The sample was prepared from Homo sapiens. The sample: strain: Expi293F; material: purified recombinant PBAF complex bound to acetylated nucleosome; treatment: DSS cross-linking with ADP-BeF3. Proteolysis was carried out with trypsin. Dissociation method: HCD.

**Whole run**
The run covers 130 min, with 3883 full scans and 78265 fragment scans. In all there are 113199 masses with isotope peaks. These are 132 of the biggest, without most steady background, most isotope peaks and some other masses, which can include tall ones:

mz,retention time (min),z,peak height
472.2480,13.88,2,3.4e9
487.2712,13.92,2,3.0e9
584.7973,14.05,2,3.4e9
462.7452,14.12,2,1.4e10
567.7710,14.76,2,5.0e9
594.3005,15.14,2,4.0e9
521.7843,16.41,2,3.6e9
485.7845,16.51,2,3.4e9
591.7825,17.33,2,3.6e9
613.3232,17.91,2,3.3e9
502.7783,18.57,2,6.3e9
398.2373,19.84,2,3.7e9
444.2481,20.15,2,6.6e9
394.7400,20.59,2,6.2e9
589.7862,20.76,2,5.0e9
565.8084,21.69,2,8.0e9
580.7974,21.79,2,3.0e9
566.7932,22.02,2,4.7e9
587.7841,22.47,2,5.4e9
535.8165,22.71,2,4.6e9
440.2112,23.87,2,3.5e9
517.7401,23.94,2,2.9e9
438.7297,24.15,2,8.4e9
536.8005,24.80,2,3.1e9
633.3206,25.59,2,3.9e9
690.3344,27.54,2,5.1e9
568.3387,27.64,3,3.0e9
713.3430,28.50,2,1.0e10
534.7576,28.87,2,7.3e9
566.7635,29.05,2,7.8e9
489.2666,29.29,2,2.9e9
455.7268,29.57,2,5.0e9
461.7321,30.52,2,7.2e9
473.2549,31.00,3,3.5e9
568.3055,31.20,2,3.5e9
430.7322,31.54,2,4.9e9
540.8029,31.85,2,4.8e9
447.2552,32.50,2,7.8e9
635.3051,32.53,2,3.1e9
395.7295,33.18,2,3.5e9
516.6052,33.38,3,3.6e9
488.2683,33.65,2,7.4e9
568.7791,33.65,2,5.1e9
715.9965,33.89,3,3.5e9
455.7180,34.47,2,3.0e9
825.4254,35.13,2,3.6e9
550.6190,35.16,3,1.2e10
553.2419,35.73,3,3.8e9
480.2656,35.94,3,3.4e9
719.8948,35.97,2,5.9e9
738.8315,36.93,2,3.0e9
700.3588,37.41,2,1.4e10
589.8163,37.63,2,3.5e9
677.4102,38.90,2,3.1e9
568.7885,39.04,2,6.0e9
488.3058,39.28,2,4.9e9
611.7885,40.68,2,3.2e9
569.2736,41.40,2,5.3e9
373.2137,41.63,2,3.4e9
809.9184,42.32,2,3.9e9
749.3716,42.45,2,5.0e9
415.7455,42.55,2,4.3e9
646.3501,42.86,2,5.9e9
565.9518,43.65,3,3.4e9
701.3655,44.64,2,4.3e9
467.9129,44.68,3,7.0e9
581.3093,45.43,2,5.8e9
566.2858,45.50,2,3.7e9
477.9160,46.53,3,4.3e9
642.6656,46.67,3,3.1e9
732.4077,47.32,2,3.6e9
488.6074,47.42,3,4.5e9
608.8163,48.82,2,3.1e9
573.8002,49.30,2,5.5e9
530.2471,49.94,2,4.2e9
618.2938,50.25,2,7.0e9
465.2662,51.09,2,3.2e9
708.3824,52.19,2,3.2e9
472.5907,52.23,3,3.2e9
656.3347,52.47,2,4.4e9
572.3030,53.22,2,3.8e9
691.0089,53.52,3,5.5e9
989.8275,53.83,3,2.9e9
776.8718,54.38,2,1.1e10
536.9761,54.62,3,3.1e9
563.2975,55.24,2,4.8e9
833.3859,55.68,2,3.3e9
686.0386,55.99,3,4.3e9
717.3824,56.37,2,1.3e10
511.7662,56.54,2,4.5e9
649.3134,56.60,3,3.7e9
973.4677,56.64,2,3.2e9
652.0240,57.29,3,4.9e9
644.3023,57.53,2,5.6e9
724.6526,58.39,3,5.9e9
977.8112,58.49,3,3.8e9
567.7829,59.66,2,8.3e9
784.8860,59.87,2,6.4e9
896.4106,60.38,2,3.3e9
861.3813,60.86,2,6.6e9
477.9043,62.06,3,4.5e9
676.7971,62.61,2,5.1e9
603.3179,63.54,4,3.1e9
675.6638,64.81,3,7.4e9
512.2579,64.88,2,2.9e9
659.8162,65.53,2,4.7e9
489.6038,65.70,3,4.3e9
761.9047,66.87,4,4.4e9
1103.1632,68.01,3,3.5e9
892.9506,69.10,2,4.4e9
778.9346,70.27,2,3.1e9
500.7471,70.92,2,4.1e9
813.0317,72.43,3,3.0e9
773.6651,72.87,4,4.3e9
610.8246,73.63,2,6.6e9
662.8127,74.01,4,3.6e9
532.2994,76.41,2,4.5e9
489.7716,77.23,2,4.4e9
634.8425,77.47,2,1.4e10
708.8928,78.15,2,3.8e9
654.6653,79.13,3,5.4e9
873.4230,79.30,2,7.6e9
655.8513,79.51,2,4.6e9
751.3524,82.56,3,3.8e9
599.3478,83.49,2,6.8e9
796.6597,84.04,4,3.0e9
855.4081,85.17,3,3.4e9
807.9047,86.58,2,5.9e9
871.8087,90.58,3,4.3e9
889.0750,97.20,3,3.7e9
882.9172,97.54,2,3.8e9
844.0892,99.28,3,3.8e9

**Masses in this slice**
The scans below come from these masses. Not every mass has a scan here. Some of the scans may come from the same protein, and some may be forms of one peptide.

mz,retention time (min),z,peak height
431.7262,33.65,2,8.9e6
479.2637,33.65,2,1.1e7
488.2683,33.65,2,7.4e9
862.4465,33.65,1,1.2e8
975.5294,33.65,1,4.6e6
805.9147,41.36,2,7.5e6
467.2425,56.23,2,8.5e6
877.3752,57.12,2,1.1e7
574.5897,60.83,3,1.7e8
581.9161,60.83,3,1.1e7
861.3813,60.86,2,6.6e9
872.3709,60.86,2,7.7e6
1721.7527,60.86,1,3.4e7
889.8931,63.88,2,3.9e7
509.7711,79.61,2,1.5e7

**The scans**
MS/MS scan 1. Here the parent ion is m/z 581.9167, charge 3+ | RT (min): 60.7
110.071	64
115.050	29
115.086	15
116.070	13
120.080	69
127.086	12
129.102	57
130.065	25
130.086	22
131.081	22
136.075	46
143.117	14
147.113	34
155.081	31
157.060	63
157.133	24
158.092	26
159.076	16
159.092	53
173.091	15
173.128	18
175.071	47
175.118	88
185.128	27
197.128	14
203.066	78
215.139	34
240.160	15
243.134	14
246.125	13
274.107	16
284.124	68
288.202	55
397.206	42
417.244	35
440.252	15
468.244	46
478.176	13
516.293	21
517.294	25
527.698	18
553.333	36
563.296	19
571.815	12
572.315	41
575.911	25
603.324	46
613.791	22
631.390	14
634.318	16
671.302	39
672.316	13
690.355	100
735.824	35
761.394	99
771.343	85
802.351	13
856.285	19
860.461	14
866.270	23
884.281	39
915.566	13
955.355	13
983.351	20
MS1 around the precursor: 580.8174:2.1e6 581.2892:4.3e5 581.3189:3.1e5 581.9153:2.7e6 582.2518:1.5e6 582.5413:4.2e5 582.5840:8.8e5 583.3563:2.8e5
Identified fragments:
- y1 +R, 175.118
- y2 +L, 288.202
- y3 +E, 417.244
- y4 +W, 603.324
- y5 +S, 690.355
- y6 +A, 761.394
- y7 +V, 860.461
- y11(2+), 613.791
- y12(2+) +D, 671.302
- y13(2+) +E, 735.824
- y14(2+) +A, 771.343
- b2 +SD, 203.066
- b9, 884.281
- b10 +V, 983.351
- y1-NH3, 158.092
- b9-H2O, 866.270
- a2, 175.071
- a9, 856.285
- a10, 955.355
- parent-H2O(3+), 575.911
- internal GT-CO, 131.081
- internal GT, 159.076
- internal EL-CO, 215.139
- internal EL, 243.134
- imm(W), 159.092
Top hit: SDAEDGEGTVASWELR, carrying a sodium ion in place of a proton (+21.982 Da) at an undetermined site
Confidence in the match: 90%
From: SWI/SNF-related matrix-associated actin-dependent regulator of chromatin subfamily D member 1 (SMARCD1, Q96GM5)

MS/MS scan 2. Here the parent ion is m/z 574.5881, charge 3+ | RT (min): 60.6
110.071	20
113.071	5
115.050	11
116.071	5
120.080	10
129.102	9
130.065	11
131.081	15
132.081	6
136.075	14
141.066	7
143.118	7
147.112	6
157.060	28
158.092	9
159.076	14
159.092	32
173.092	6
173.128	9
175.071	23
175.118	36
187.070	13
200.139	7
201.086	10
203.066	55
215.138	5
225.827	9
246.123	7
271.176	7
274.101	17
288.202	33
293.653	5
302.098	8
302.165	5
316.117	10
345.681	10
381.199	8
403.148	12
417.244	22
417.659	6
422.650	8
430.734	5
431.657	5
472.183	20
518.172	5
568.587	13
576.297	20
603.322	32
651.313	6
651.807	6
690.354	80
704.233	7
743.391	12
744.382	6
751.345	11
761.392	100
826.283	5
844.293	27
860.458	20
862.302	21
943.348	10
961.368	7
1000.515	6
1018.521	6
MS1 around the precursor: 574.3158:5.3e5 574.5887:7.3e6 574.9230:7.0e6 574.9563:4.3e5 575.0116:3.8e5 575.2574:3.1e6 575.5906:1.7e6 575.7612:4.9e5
Against scan 1, this peptide measures about 21.99 Da lighter. Shared peaks include scan 1's b2, y1, y2, y3, y4, y5, y6 and y7. Shifted by that mass: scan 1's b9 to 862.302, b10 to 961.368.
Identified fragments:
- y1 +R, 175.118
- y2 +L, 288.202
- y3 +E, 417.244
- y4 +W, 603.322
- y4(2+), 302.165
- y5 +S, 690.354
- y5(2+), 345.681
- y6 +A, 761.392
- y6(2+), 381.199
- y7 +V, 860.458
- y7(2+), 430.734
- y9 +GT, 1018.521
- b2 +SD, 203.066
- b3 +A, 274.101
- b4 +E, 403.148
- b5 +D, 518.172
- b7 +GE, 704.233
- b9 +GT, 862.302
- b10 +V, 961.368
- y1-NH3, 158.092
- y2-NH3, 271.176
- y4-NH3(2+), 293.653
- y9-H2O, 1000.515
- y12-H2O(2+), 651.313
- y14-H2O(2+), 751.345
- b9-H2O, 844.293
- a2, 175.071
- parent-H2O(3+), 568.587
- internal GT-CO, 131.081
- internal GT-H2O, 141.066
- internal GT, 159.076
- internal AE-CO, 173.092
- internal DA, 187.070
- internal AE, 201.086
- internal EDG, 302.098
- imm(W), 159.092
Top hit: SDAEDGEGTVASWELR
Confidence in the match: 99%
From: SWI/SNF-related matrix-associated actin-dependent regulator of chromatin subfamily D member 1 (SMARCD1, Q96GM5)

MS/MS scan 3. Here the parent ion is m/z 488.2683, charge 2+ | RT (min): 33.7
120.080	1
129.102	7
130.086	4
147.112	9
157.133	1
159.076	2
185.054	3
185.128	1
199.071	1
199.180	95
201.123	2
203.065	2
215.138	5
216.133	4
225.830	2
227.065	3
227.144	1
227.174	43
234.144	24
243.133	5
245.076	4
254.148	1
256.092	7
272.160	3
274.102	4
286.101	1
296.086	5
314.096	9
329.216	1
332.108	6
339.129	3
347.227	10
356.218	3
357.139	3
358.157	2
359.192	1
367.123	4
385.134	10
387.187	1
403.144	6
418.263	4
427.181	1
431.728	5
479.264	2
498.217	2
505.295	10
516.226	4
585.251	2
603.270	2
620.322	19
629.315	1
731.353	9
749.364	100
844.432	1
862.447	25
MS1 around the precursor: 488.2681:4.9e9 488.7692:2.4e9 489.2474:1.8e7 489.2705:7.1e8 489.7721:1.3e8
Identified fragments:
- y1 +K, 147.112
- y2 +S, 234.144
- y3 +L, 347.227
- y4 +A, 418.263
- y5 +S, 505.295
- y6 +D, 620.322
- y7 +E, 749.364
- y8 +L, 862.447
- y8(2+), 431.728
- b2 +LL, 227.174
- b3 +E, 356.218
- b6 +DSA, 629.315
- y1-H2O, 129.102
- y1-NH3, 130.086
- y2-H2O, 216.133
- y3-H2O, 329.216
- y4-NH3(2+), 201.123
- y7-H2O, 731.353
- y8-H2O, 844.432
- a2, 199.180
- parent-H2O(2+), 479.264
- internal AL-CO, 157.133
- internal SA, 159.076
- internal DS-H2O, 185.054
- internal AL, 185.128
- internal DS, 203.065
- internal LE-CO, 215.138
- internal ED-H2O, 227.065
- internal LE, 243.133
- internal ED, 245.076
- internal SAL-H2O, 254.148
- internal DSA-H2O, 256.092
- internal SAL, 272.160
- internal DSA, 274.102
- internal EDS-H2O, 314.096
- internal EDS, 332.108
- internal LED, 358.157
- internal SALS, 359.192
- internal DSAL, 387.187
- internal EDSA, 403.144
Top hit: LLEDSALSK
Confidence in the match: 99%
From: SWI/SNF-related matrix-associated actin-dependent regulator of chromatin subfamily D member 1 (SMARCD1, Q96GM5)

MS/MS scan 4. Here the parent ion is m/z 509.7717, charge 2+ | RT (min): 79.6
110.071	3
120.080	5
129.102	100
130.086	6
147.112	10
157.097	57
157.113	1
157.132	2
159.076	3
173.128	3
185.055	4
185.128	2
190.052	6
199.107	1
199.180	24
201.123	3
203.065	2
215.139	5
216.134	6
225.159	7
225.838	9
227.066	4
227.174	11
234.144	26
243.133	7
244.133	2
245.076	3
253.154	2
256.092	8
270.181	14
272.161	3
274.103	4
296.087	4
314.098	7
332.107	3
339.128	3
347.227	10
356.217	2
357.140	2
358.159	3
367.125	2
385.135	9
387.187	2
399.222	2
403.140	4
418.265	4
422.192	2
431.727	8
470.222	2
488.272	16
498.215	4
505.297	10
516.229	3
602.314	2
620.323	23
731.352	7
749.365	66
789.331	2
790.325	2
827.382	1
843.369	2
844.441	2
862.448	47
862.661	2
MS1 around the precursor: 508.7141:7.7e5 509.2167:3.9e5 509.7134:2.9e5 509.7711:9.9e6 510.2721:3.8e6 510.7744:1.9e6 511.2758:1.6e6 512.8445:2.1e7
Relative to scan 3, this peptide measures about 43.01 Da heavier. Recurring here: scan 3's y2, y3, y4, y5, y6, y7, y8 and y8(2+). Shifted by that mass: that scan's b2 to 270.181, b3 to 399.222.
Identified fragments:
- y1 +K, 147.112
- y2 +S, 234.144
- y3 +L, 347.227
- y4 +A, 418.265
- y5 +S, 505.297
- y5(2+), 253.154
- y6 +D, 620.323
- y7 +E, 749.365
- y8 +L, 862.448
- y8(2+), 431.727
- b1 +(+43.01)-L, 157.097
- b2 +L, 270.181
- b3 +E, 399.222
- y1-NH3, 130.086
- y2-H2O, 216.134
- y4-NH3(2+), 201.123
- y5-NH3, 488.272
- y6-H2O, 602.314
- y7-H2O, 731.352
- y8-H2O, 844.441
- a1, 129.102
- internal AL-CO, 157.132
- internal SA, 159.076
- internal DS-H2O, 185.055
- internal AL, 185.128
- internal DS, 203.065
- internal LE-CO, 215.139
- internal ED-H2O, 227.066
- internal LE, 243.133
- internal ED, 245.076
- internal DSA-H2O, 256.092
- internal SAL, 272.161
- internal DSA, 274.103
- internal EDS-H2O, 314.098
- internal EDS, 332.107
- internal LED, 358.159
- internal DSAL, 387.187
Top hit: (+43.01)-LLEDSALSK
Confidence in the match: 85%
Other possibilities: another sequence or form - 15%
From: SWI/SNF-related matrix-associated actin-dependent regulator of chromatin subfamily D member 1 (SMARCD1, Q96GM5)

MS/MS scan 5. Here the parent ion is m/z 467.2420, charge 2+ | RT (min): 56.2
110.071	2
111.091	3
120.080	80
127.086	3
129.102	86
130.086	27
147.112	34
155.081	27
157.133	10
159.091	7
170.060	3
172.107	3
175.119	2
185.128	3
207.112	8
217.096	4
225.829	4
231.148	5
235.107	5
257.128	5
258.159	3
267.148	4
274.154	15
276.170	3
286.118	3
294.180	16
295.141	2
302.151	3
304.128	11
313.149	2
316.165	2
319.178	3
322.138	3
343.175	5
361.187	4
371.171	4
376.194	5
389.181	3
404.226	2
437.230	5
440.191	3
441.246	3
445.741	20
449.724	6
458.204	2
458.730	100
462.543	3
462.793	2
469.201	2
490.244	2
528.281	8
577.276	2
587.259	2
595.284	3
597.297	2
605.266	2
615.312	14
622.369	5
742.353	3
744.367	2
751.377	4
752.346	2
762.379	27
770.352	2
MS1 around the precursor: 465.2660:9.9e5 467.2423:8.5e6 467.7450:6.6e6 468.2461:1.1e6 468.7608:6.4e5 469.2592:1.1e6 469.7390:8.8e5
Identified fragments:
- y1 +K, 147.112
- y2 +F, 294.180
- y3 +F, 441.246
- y4 +S, 528.281
- y5 +S, 615.312
- y6 +F, 762.379
- b1 +(+43.01)-K, 172.107
- b2 +F, 319.178
- y1-H2O, 129.102
- y1-NH3, 130.086
- y2-H2O, 276.170
- y5-H2O, 597.297
- y6-H2O, 744.367
- b2-NH3, 302.151
- b3-NH3, 389.181
- b6-NH3, 770.352
- parent-NH3(2+), 458.730
- internal FS-CO, 207.112
- internal FS-H2O, 217.096
- internal FS, 235.107
- internal FF-CO, 267.148
- internal FF, 295.141
- internal FSS-H2O, 304.128
- internal FSS, 322.138
- imm(F), 120.080
Top hit: (+43.01)-KFSSFFK
Confidence in the match: 85%
Other possibilities: another sequence or form - 15%
From: SWI/SNF-related matrix-associated actin-dependent regulator of chromatin subfamily D member 1 (SMARCD1, Q96GM5) (or a close relative)

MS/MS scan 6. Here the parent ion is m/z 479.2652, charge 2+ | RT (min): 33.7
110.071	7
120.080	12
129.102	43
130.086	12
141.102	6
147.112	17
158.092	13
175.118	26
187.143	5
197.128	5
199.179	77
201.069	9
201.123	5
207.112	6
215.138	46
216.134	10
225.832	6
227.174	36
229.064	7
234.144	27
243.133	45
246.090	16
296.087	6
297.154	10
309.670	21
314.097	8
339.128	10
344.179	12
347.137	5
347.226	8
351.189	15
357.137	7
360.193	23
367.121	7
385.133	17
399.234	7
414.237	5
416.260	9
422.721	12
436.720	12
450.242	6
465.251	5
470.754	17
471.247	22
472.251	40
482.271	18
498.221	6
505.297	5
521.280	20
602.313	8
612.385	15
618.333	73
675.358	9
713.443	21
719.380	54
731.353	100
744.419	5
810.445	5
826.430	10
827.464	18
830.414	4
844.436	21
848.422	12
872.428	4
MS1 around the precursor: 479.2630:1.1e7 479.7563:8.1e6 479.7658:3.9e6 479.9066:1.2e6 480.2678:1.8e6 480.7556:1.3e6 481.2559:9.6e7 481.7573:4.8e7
Relative to scan 3, the neutral mass is about 18.01 Da lighter. The peaks in common include scan 3's b2, y1, y2, y3 and y5. Shifted by that mass, divided by the ion's charge: that scan's y6 to 602.313, y7 to 731.353, y8 to 844.436, y8(2+) to 422.721.
Identified fragments:
- y1 +K, 147.112
- y2 +S, 234.144
- y3 +L, 347.226
- y5 +SA, 505.297
- y6 +D(-18.01), 602.313
- y7 +E, 731.353
- y8 +L, 844.436
- y8(2+), 422.721
- b2 +LL, 227.174
- y1-H2O, 129.102
- y1-NH3, 130.086
- y2-H2O, 216.134
- y4-NH3(2+), 201.123
- y8-H2O, 826.430
- a2, 199.179
- parent-NH3(2+), 470.754
- internal ED(-18.01)S-H2O, 296.087
- internal ED(-18.01)S, 314.097
- internal ED(-18.01)SA, 385.133
Top hit: LLED(-18.01)SALSK
Confidence in the match: 80%
Other possibilities: LLE(-18.01)DSALSK - 5%; another sequence or form - 15%
From: SWI/SNF-related matrix-associated actin-dependent regulator of chromatin subfamily D member 1 (SMARCD1, Q96GM5)

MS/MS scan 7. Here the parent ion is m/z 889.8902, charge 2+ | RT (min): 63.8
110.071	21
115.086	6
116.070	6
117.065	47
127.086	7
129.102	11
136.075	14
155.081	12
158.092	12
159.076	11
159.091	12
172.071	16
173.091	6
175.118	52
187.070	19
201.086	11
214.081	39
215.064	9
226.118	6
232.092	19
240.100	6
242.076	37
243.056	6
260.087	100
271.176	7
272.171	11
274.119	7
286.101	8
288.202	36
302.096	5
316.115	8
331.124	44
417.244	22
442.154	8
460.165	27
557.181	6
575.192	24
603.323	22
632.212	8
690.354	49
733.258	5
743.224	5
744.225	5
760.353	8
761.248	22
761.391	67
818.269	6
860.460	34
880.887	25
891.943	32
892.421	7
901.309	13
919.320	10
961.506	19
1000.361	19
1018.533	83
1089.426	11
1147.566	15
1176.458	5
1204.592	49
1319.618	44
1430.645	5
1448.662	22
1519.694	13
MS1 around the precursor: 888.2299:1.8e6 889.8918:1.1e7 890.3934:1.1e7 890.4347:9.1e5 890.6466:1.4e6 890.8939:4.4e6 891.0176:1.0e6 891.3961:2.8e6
Compared with scan 2, this peptide measures about 57.02 Da heavier. Recurring here: that scan's y1, y2, y3, y4, y5, y6, y7 and y9. Shifted by that mass: that scan's b2 to 260.087, b3 to 331.124, b4 to 460.165, b5 to 575.192, b7 to 761.248.
Identified fragments:
- y1 +R, 175.118
- y2 +L, 288.202
- y3 +E, 417.244
- y4 +W, 603.323
- y5 +S, 690.354
- y6 +A, 761.391
- y7 +V, 860.460
- y8 +T, 961.506
- y9 +G, 1018.533
- y10 +E, 1147.566
- y11 +G, 1204.592
- y12 +D, 1319.618
- y13 +E, 1448.662
- y14 +A, 1519.694
- y14(2+), 760.353
- b2 +(+57.02)-SD, 260.087
- b3 +A, 331.124
- b4 +E, 460.165
- b5 +D, 575.192
- b6 +G, 632.212
- b7 +E, 761.248
- b8 +G, 818.269
- b9 +T, 919.320
- b11 +VA, 1089.426
- b12 +S, 1176.458
- y1-NH3, 158.092
- y2-NH3, 271.176
- y13-H2O, 1430.645
- b2-H2O, 242.076
- b4-H2O, 442.154
- b5-H2O, 557.181
- b9-H2O, 901.309
- a1, 117.065
- a2, 232.092
- a7, 733.258
- parent-H2O(2+), 880.887
- internal GT, 159.076
- internal AE-CO, 173.091
- internal DA, 187.070
- internal AE, 201.086
- internal SW, 274.119
- internal EDG, 302.096
- internal DAE, 316.115
- imm(W), 159.091
Top hit: (+57.02)-SDAEDGEGTVASWELR
Confidence in the match: 70%
Other possibilities: another sequence or form - 30%
From: SWI/SNF-related matrix-associated actin-dependent regulator of chromatin subfamily D member 1 (SMARCD1, Q96GM5), if the peptide is right

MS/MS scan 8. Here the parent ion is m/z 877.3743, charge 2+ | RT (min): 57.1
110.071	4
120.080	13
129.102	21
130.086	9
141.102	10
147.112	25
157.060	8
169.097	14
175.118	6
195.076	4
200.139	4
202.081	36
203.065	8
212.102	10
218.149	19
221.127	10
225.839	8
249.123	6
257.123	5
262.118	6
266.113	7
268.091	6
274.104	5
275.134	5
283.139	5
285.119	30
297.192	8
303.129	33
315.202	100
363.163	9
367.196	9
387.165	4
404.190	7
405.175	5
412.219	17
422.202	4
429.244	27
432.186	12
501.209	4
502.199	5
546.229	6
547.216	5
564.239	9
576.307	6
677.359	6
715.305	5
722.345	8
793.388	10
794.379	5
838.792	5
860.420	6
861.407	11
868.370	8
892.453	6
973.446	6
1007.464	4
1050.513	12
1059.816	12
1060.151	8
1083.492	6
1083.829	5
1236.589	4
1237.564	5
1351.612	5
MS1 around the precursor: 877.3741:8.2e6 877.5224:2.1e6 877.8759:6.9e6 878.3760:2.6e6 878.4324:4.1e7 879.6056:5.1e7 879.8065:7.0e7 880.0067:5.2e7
Identified fragments:
- y1 +R, 175.118
- y5, 722.345
- y6 +A, 793.388
- y7 +V, 892.453
- y9 +GT, 1050.513
- y11 +GE, 1236.589
- y12 +D, 1351.612
- b2 +SD, 203.065
- b3 +A, 274.104
- parent-H2O(2+), 868.370
Top hit: SDAEDGEGTVASW(+31.99)ELR
Confidence in the match: 35%
Other possibilities: another sequence or form - 65%
From: SWI/SNF-related matrix-associated actin-dependent regulator of chromatin subfamily D member 1 (SMARCD1, Q96GM5), if the peptide is right

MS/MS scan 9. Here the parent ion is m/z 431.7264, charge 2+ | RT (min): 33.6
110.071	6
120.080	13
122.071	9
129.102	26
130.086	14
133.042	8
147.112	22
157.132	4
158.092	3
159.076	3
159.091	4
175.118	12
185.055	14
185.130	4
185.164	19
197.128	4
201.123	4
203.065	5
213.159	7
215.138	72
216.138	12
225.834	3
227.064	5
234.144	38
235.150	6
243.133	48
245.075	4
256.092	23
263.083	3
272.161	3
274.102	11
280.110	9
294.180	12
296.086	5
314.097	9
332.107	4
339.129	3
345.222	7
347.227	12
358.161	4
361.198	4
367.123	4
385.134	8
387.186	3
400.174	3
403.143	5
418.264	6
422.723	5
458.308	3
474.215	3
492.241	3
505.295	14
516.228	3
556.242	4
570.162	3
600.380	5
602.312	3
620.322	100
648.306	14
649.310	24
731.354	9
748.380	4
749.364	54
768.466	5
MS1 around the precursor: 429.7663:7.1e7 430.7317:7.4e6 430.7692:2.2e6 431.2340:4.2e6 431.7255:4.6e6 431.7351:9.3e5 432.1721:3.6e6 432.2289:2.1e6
Compared with scan 3, the neutral mass is about 113.08 Da lighter. The two peak together, so the shorter may have broken off the longer in the ion source. The peaks in common include that scan's y1, y2, y3, y4, y5, y6 and y7. Moved by the same mass: scan 3's b3 to 243.133 (b2 here), b6 to 516.228 (b5 here).
Identified fragments:
- y1 +K, 147.112
- y2 +S, 234.144
- y3 +L, 347.227
- y4 +A, 418.264
- y5 +S, 505.295
- y6 +D, 620.322
- y7 +E, 749.364
- b2 +LE, 243.133
- b3 +D, 358.161
- b5 +SA, 516.228
- y1-H2O, 129.102
- y1-NH3, 130.086
- y4-NH3(2+), 201.123
- y6-H2O, 602.312
- y7-H2O, 731.354
- a2, 215.138
- parent-H2O(2+), 422.723
- internal SA, 159.076
- internal DS-H2O, 185.055
- internal DS, 203.065
- internal ED-H2O, 227.064
- internal ED, 245.075
- internal DSA-H2O, 256.092
- internal SAL, 272.161
- internal DSA, 274.102
- internal EDS-H2O, 314.097
- internal EDS, 332.107
- internal DSAL, 387.186
- internal EDSA, 403.143
Top hit: LEDSALSK
Confidence in the match: 99%
From: SWI/SNF-related matrix-associated actin-dependent regulator of chromatin subfamily D member 1 (SMARCD1, Q96GM5)

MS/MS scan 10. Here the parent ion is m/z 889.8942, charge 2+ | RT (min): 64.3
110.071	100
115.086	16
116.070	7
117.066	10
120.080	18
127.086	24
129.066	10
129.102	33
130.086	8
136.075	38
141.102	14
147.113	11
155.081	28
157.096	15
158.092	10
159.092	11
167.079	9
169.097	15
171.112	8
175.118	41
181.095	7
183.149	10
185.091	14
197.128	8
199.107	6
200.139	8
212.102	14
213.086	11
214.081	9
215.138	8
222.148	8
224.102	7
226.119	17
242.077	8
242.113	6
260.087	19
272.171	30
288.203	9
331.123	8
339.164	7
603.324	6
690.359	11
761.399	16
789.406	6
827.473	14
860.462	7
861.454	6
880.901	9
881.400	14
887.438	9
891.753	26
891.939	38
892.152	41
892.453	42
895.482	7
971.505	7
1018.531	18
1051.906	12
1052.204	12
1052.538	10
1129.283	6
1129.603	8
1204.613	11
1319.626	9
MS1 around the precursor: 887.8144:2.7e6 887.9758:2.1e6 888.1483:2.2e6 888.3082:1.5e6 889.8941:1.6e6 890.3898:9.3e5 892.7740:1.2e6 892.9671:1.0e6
Compared with scan 2, the neutral mass is about 57.03 Da heavier. Shared peaks include that scan's y1, y2, y4, y5, y6, y7 and y9.
Identified fragments:
- y1 +R, 175.118
- y2 +L, 288.203
- y4 +WE, 603.324
- y5 +S, 690.359
- y6 +A, 761.399
- y7 +V, 860.462
- y9 +GT, 1018.531
- y11 +GE, 1204.613
- y12 +D, 1319.626
- b2 +(+57.02)-SD, 260.087
- b3 +A, 331.123
- y1-NH3, 158.092
- b2-H2O, 242.077
- a1, 117.066
- parent-H2O(2+), 880.901
- imm(W), 159.092
- parent-H2O(2+) 13C, 881.400
Top hit: (+57.02)-SDAEDGEGTVASWELR
Confidence in the match: 65%
Other possibilities: SD(+57.02)AEDGEGTVASWELR - 5%; another sequence or form - 30%
From: SWI/SNF-related matrix-associated actin-dependent regulator of chromatin subfamily D member 1 (SMARCD1, Q96GM5), if the peptide is right

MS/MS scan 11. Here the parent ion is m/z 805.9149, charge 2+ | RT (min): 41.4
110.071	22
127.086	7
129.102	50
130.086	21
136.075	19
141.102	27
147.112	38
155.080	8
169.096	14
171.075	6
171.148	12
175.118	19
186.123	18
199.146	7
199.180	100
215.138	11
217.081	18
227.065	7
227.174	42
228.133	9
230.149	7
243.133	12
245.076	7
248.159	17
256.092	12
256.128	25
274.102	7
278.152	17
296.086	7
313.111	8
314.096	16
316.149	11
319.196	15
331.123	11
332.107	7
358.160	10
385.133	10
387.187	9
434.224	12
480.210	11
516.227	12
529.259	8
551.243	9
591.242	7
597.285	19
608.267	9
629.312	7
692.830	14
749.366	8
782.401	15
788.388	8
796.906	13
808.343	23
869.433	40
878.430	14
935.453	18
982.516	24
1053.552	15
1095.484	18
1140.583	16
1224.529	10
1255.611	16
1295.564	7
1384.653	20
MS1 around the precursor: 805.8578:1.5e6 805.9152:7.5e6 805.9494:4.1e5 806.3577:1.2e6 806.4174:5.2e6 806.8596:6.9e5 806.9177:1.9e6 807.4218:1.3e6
Relative to scan 3, the neutral mass is about 635.29 Da heavier. Recurring here: scan 3's b2, b6 and y1. Shifted by that mass: that scan's y2 to 869.433 (y7 here), y3 to 982.516 (y8 here), y4 to 1053.552 (y9 here), y5 to 1140.583 (y10 here), y6 to 1255.611 (y11 here).
Identified fragments:
- y1 +K, 147.112
- y2 +T, 248.159
- y3 +A, 319.196
- y4 +D, 434.224
- y5 +Y, 597.285
- y6 +K(+57.02), 782.401
- y7 +S, 869.433
- y8 +L, 982.516
- y9 +A, 1053.552
- y10 +S, 1140.583
- y11 +D, 1255.611
- y12 +E, 1384.653
- y12(2+), 692.830
- y13(2+) +L, 749.366
- b2 +LL, 227.174
- b6, 629.312
- y1-H2O, 129.102
- y1-NH3, 130.086
- y2-H2O, 230.149
- a2, 199.180
- parent-H2O(2+), 796.906
- internal LE-CO, 215.138
- internal ED-CO, 217.081
- internal ED-H2O, 227.065
- internal LE, 243.133
- internal ED, 245.076
- internal DSA-H2O, 256.092
- internal DSA, 274.102
- internal EDS-H2O, 314.096
- internal EDS, 332.107
- internal LED, 358.160
- internal DSAL, 387.187
- internal SK(+57.02)YD, 551.243
- imm(Y), 136.075
Top hit: LLEDSALSK(+57.02)YDATK
Confidence in the match: 90%
From: SWI/SNF-related matrix-associated actin-dependent regulator of chromatin subfamily D member 1 (SMARCD1, Q96GM5)

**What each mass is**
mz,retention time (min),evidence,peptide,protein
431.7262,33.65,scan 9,LEDSALSK,SMARCD1
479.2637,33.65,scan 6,LLED(-18.01)SALSK (site uncertain),SMARCD1
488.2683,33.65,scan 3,LLEDSALSK,SMARCD1
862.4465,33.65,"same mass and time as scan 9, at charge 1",LEDSALSK,SMARCD1
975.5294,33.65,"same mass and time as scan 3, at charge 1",LLEDSALSK,SMARCD1
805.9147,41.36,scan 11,LLEDSALSK(+57.02)YDATK,SMARCD1
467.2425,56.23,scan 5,(+43.01)-KFSSFFK,SMARCD1 (or a close relative)
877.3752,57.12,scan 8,SDAEDGEGTVASW(+31.99)ELR (only a guess),"SMARCD1, if the peptide is right"
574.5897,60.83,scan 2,SDAEDGEGTVASWELR,SMARCD1
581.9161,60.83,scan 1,"SDAEDGEGTVASWELR plus a sodium ion in place of a proton (+21.982 Da), site not determined",SMARCD1
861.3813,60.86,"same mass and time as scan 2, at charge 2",SDAEDGEGTVASWELR,SMARCD1
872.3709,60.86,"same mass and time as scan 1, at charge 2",SDAEDGEGTVASWELR with a sodium ion in place of a proton (+21.982 Da) (unlocalised),SMARCD1
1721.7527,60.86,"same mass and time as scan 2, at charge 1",SDAEDGEGTVASWELR,SMARCD1
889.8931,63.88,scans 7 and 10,(+57.02)-SDAEDGEGTVASWELR (uncertain),"SMARCD1, if the peptide is right"
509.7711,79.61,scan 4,(+43.01)-LLEDSALSK,SMARCD1

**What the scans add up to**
- Scans 1, 2, 3, 4, 5, 6, 9 and 11: 5 peptides of SWI/SNF-related matrix-associated actin-dependent regulator of chromatin subfamily D member 1 (SMARCD1, Q96GM5). These scans cover residues 195-210, 215-228 and 232-238 of its 515 residues. 1 of the peptides could also come from a close relative. Scans 7, 8 and 10 may belong here too.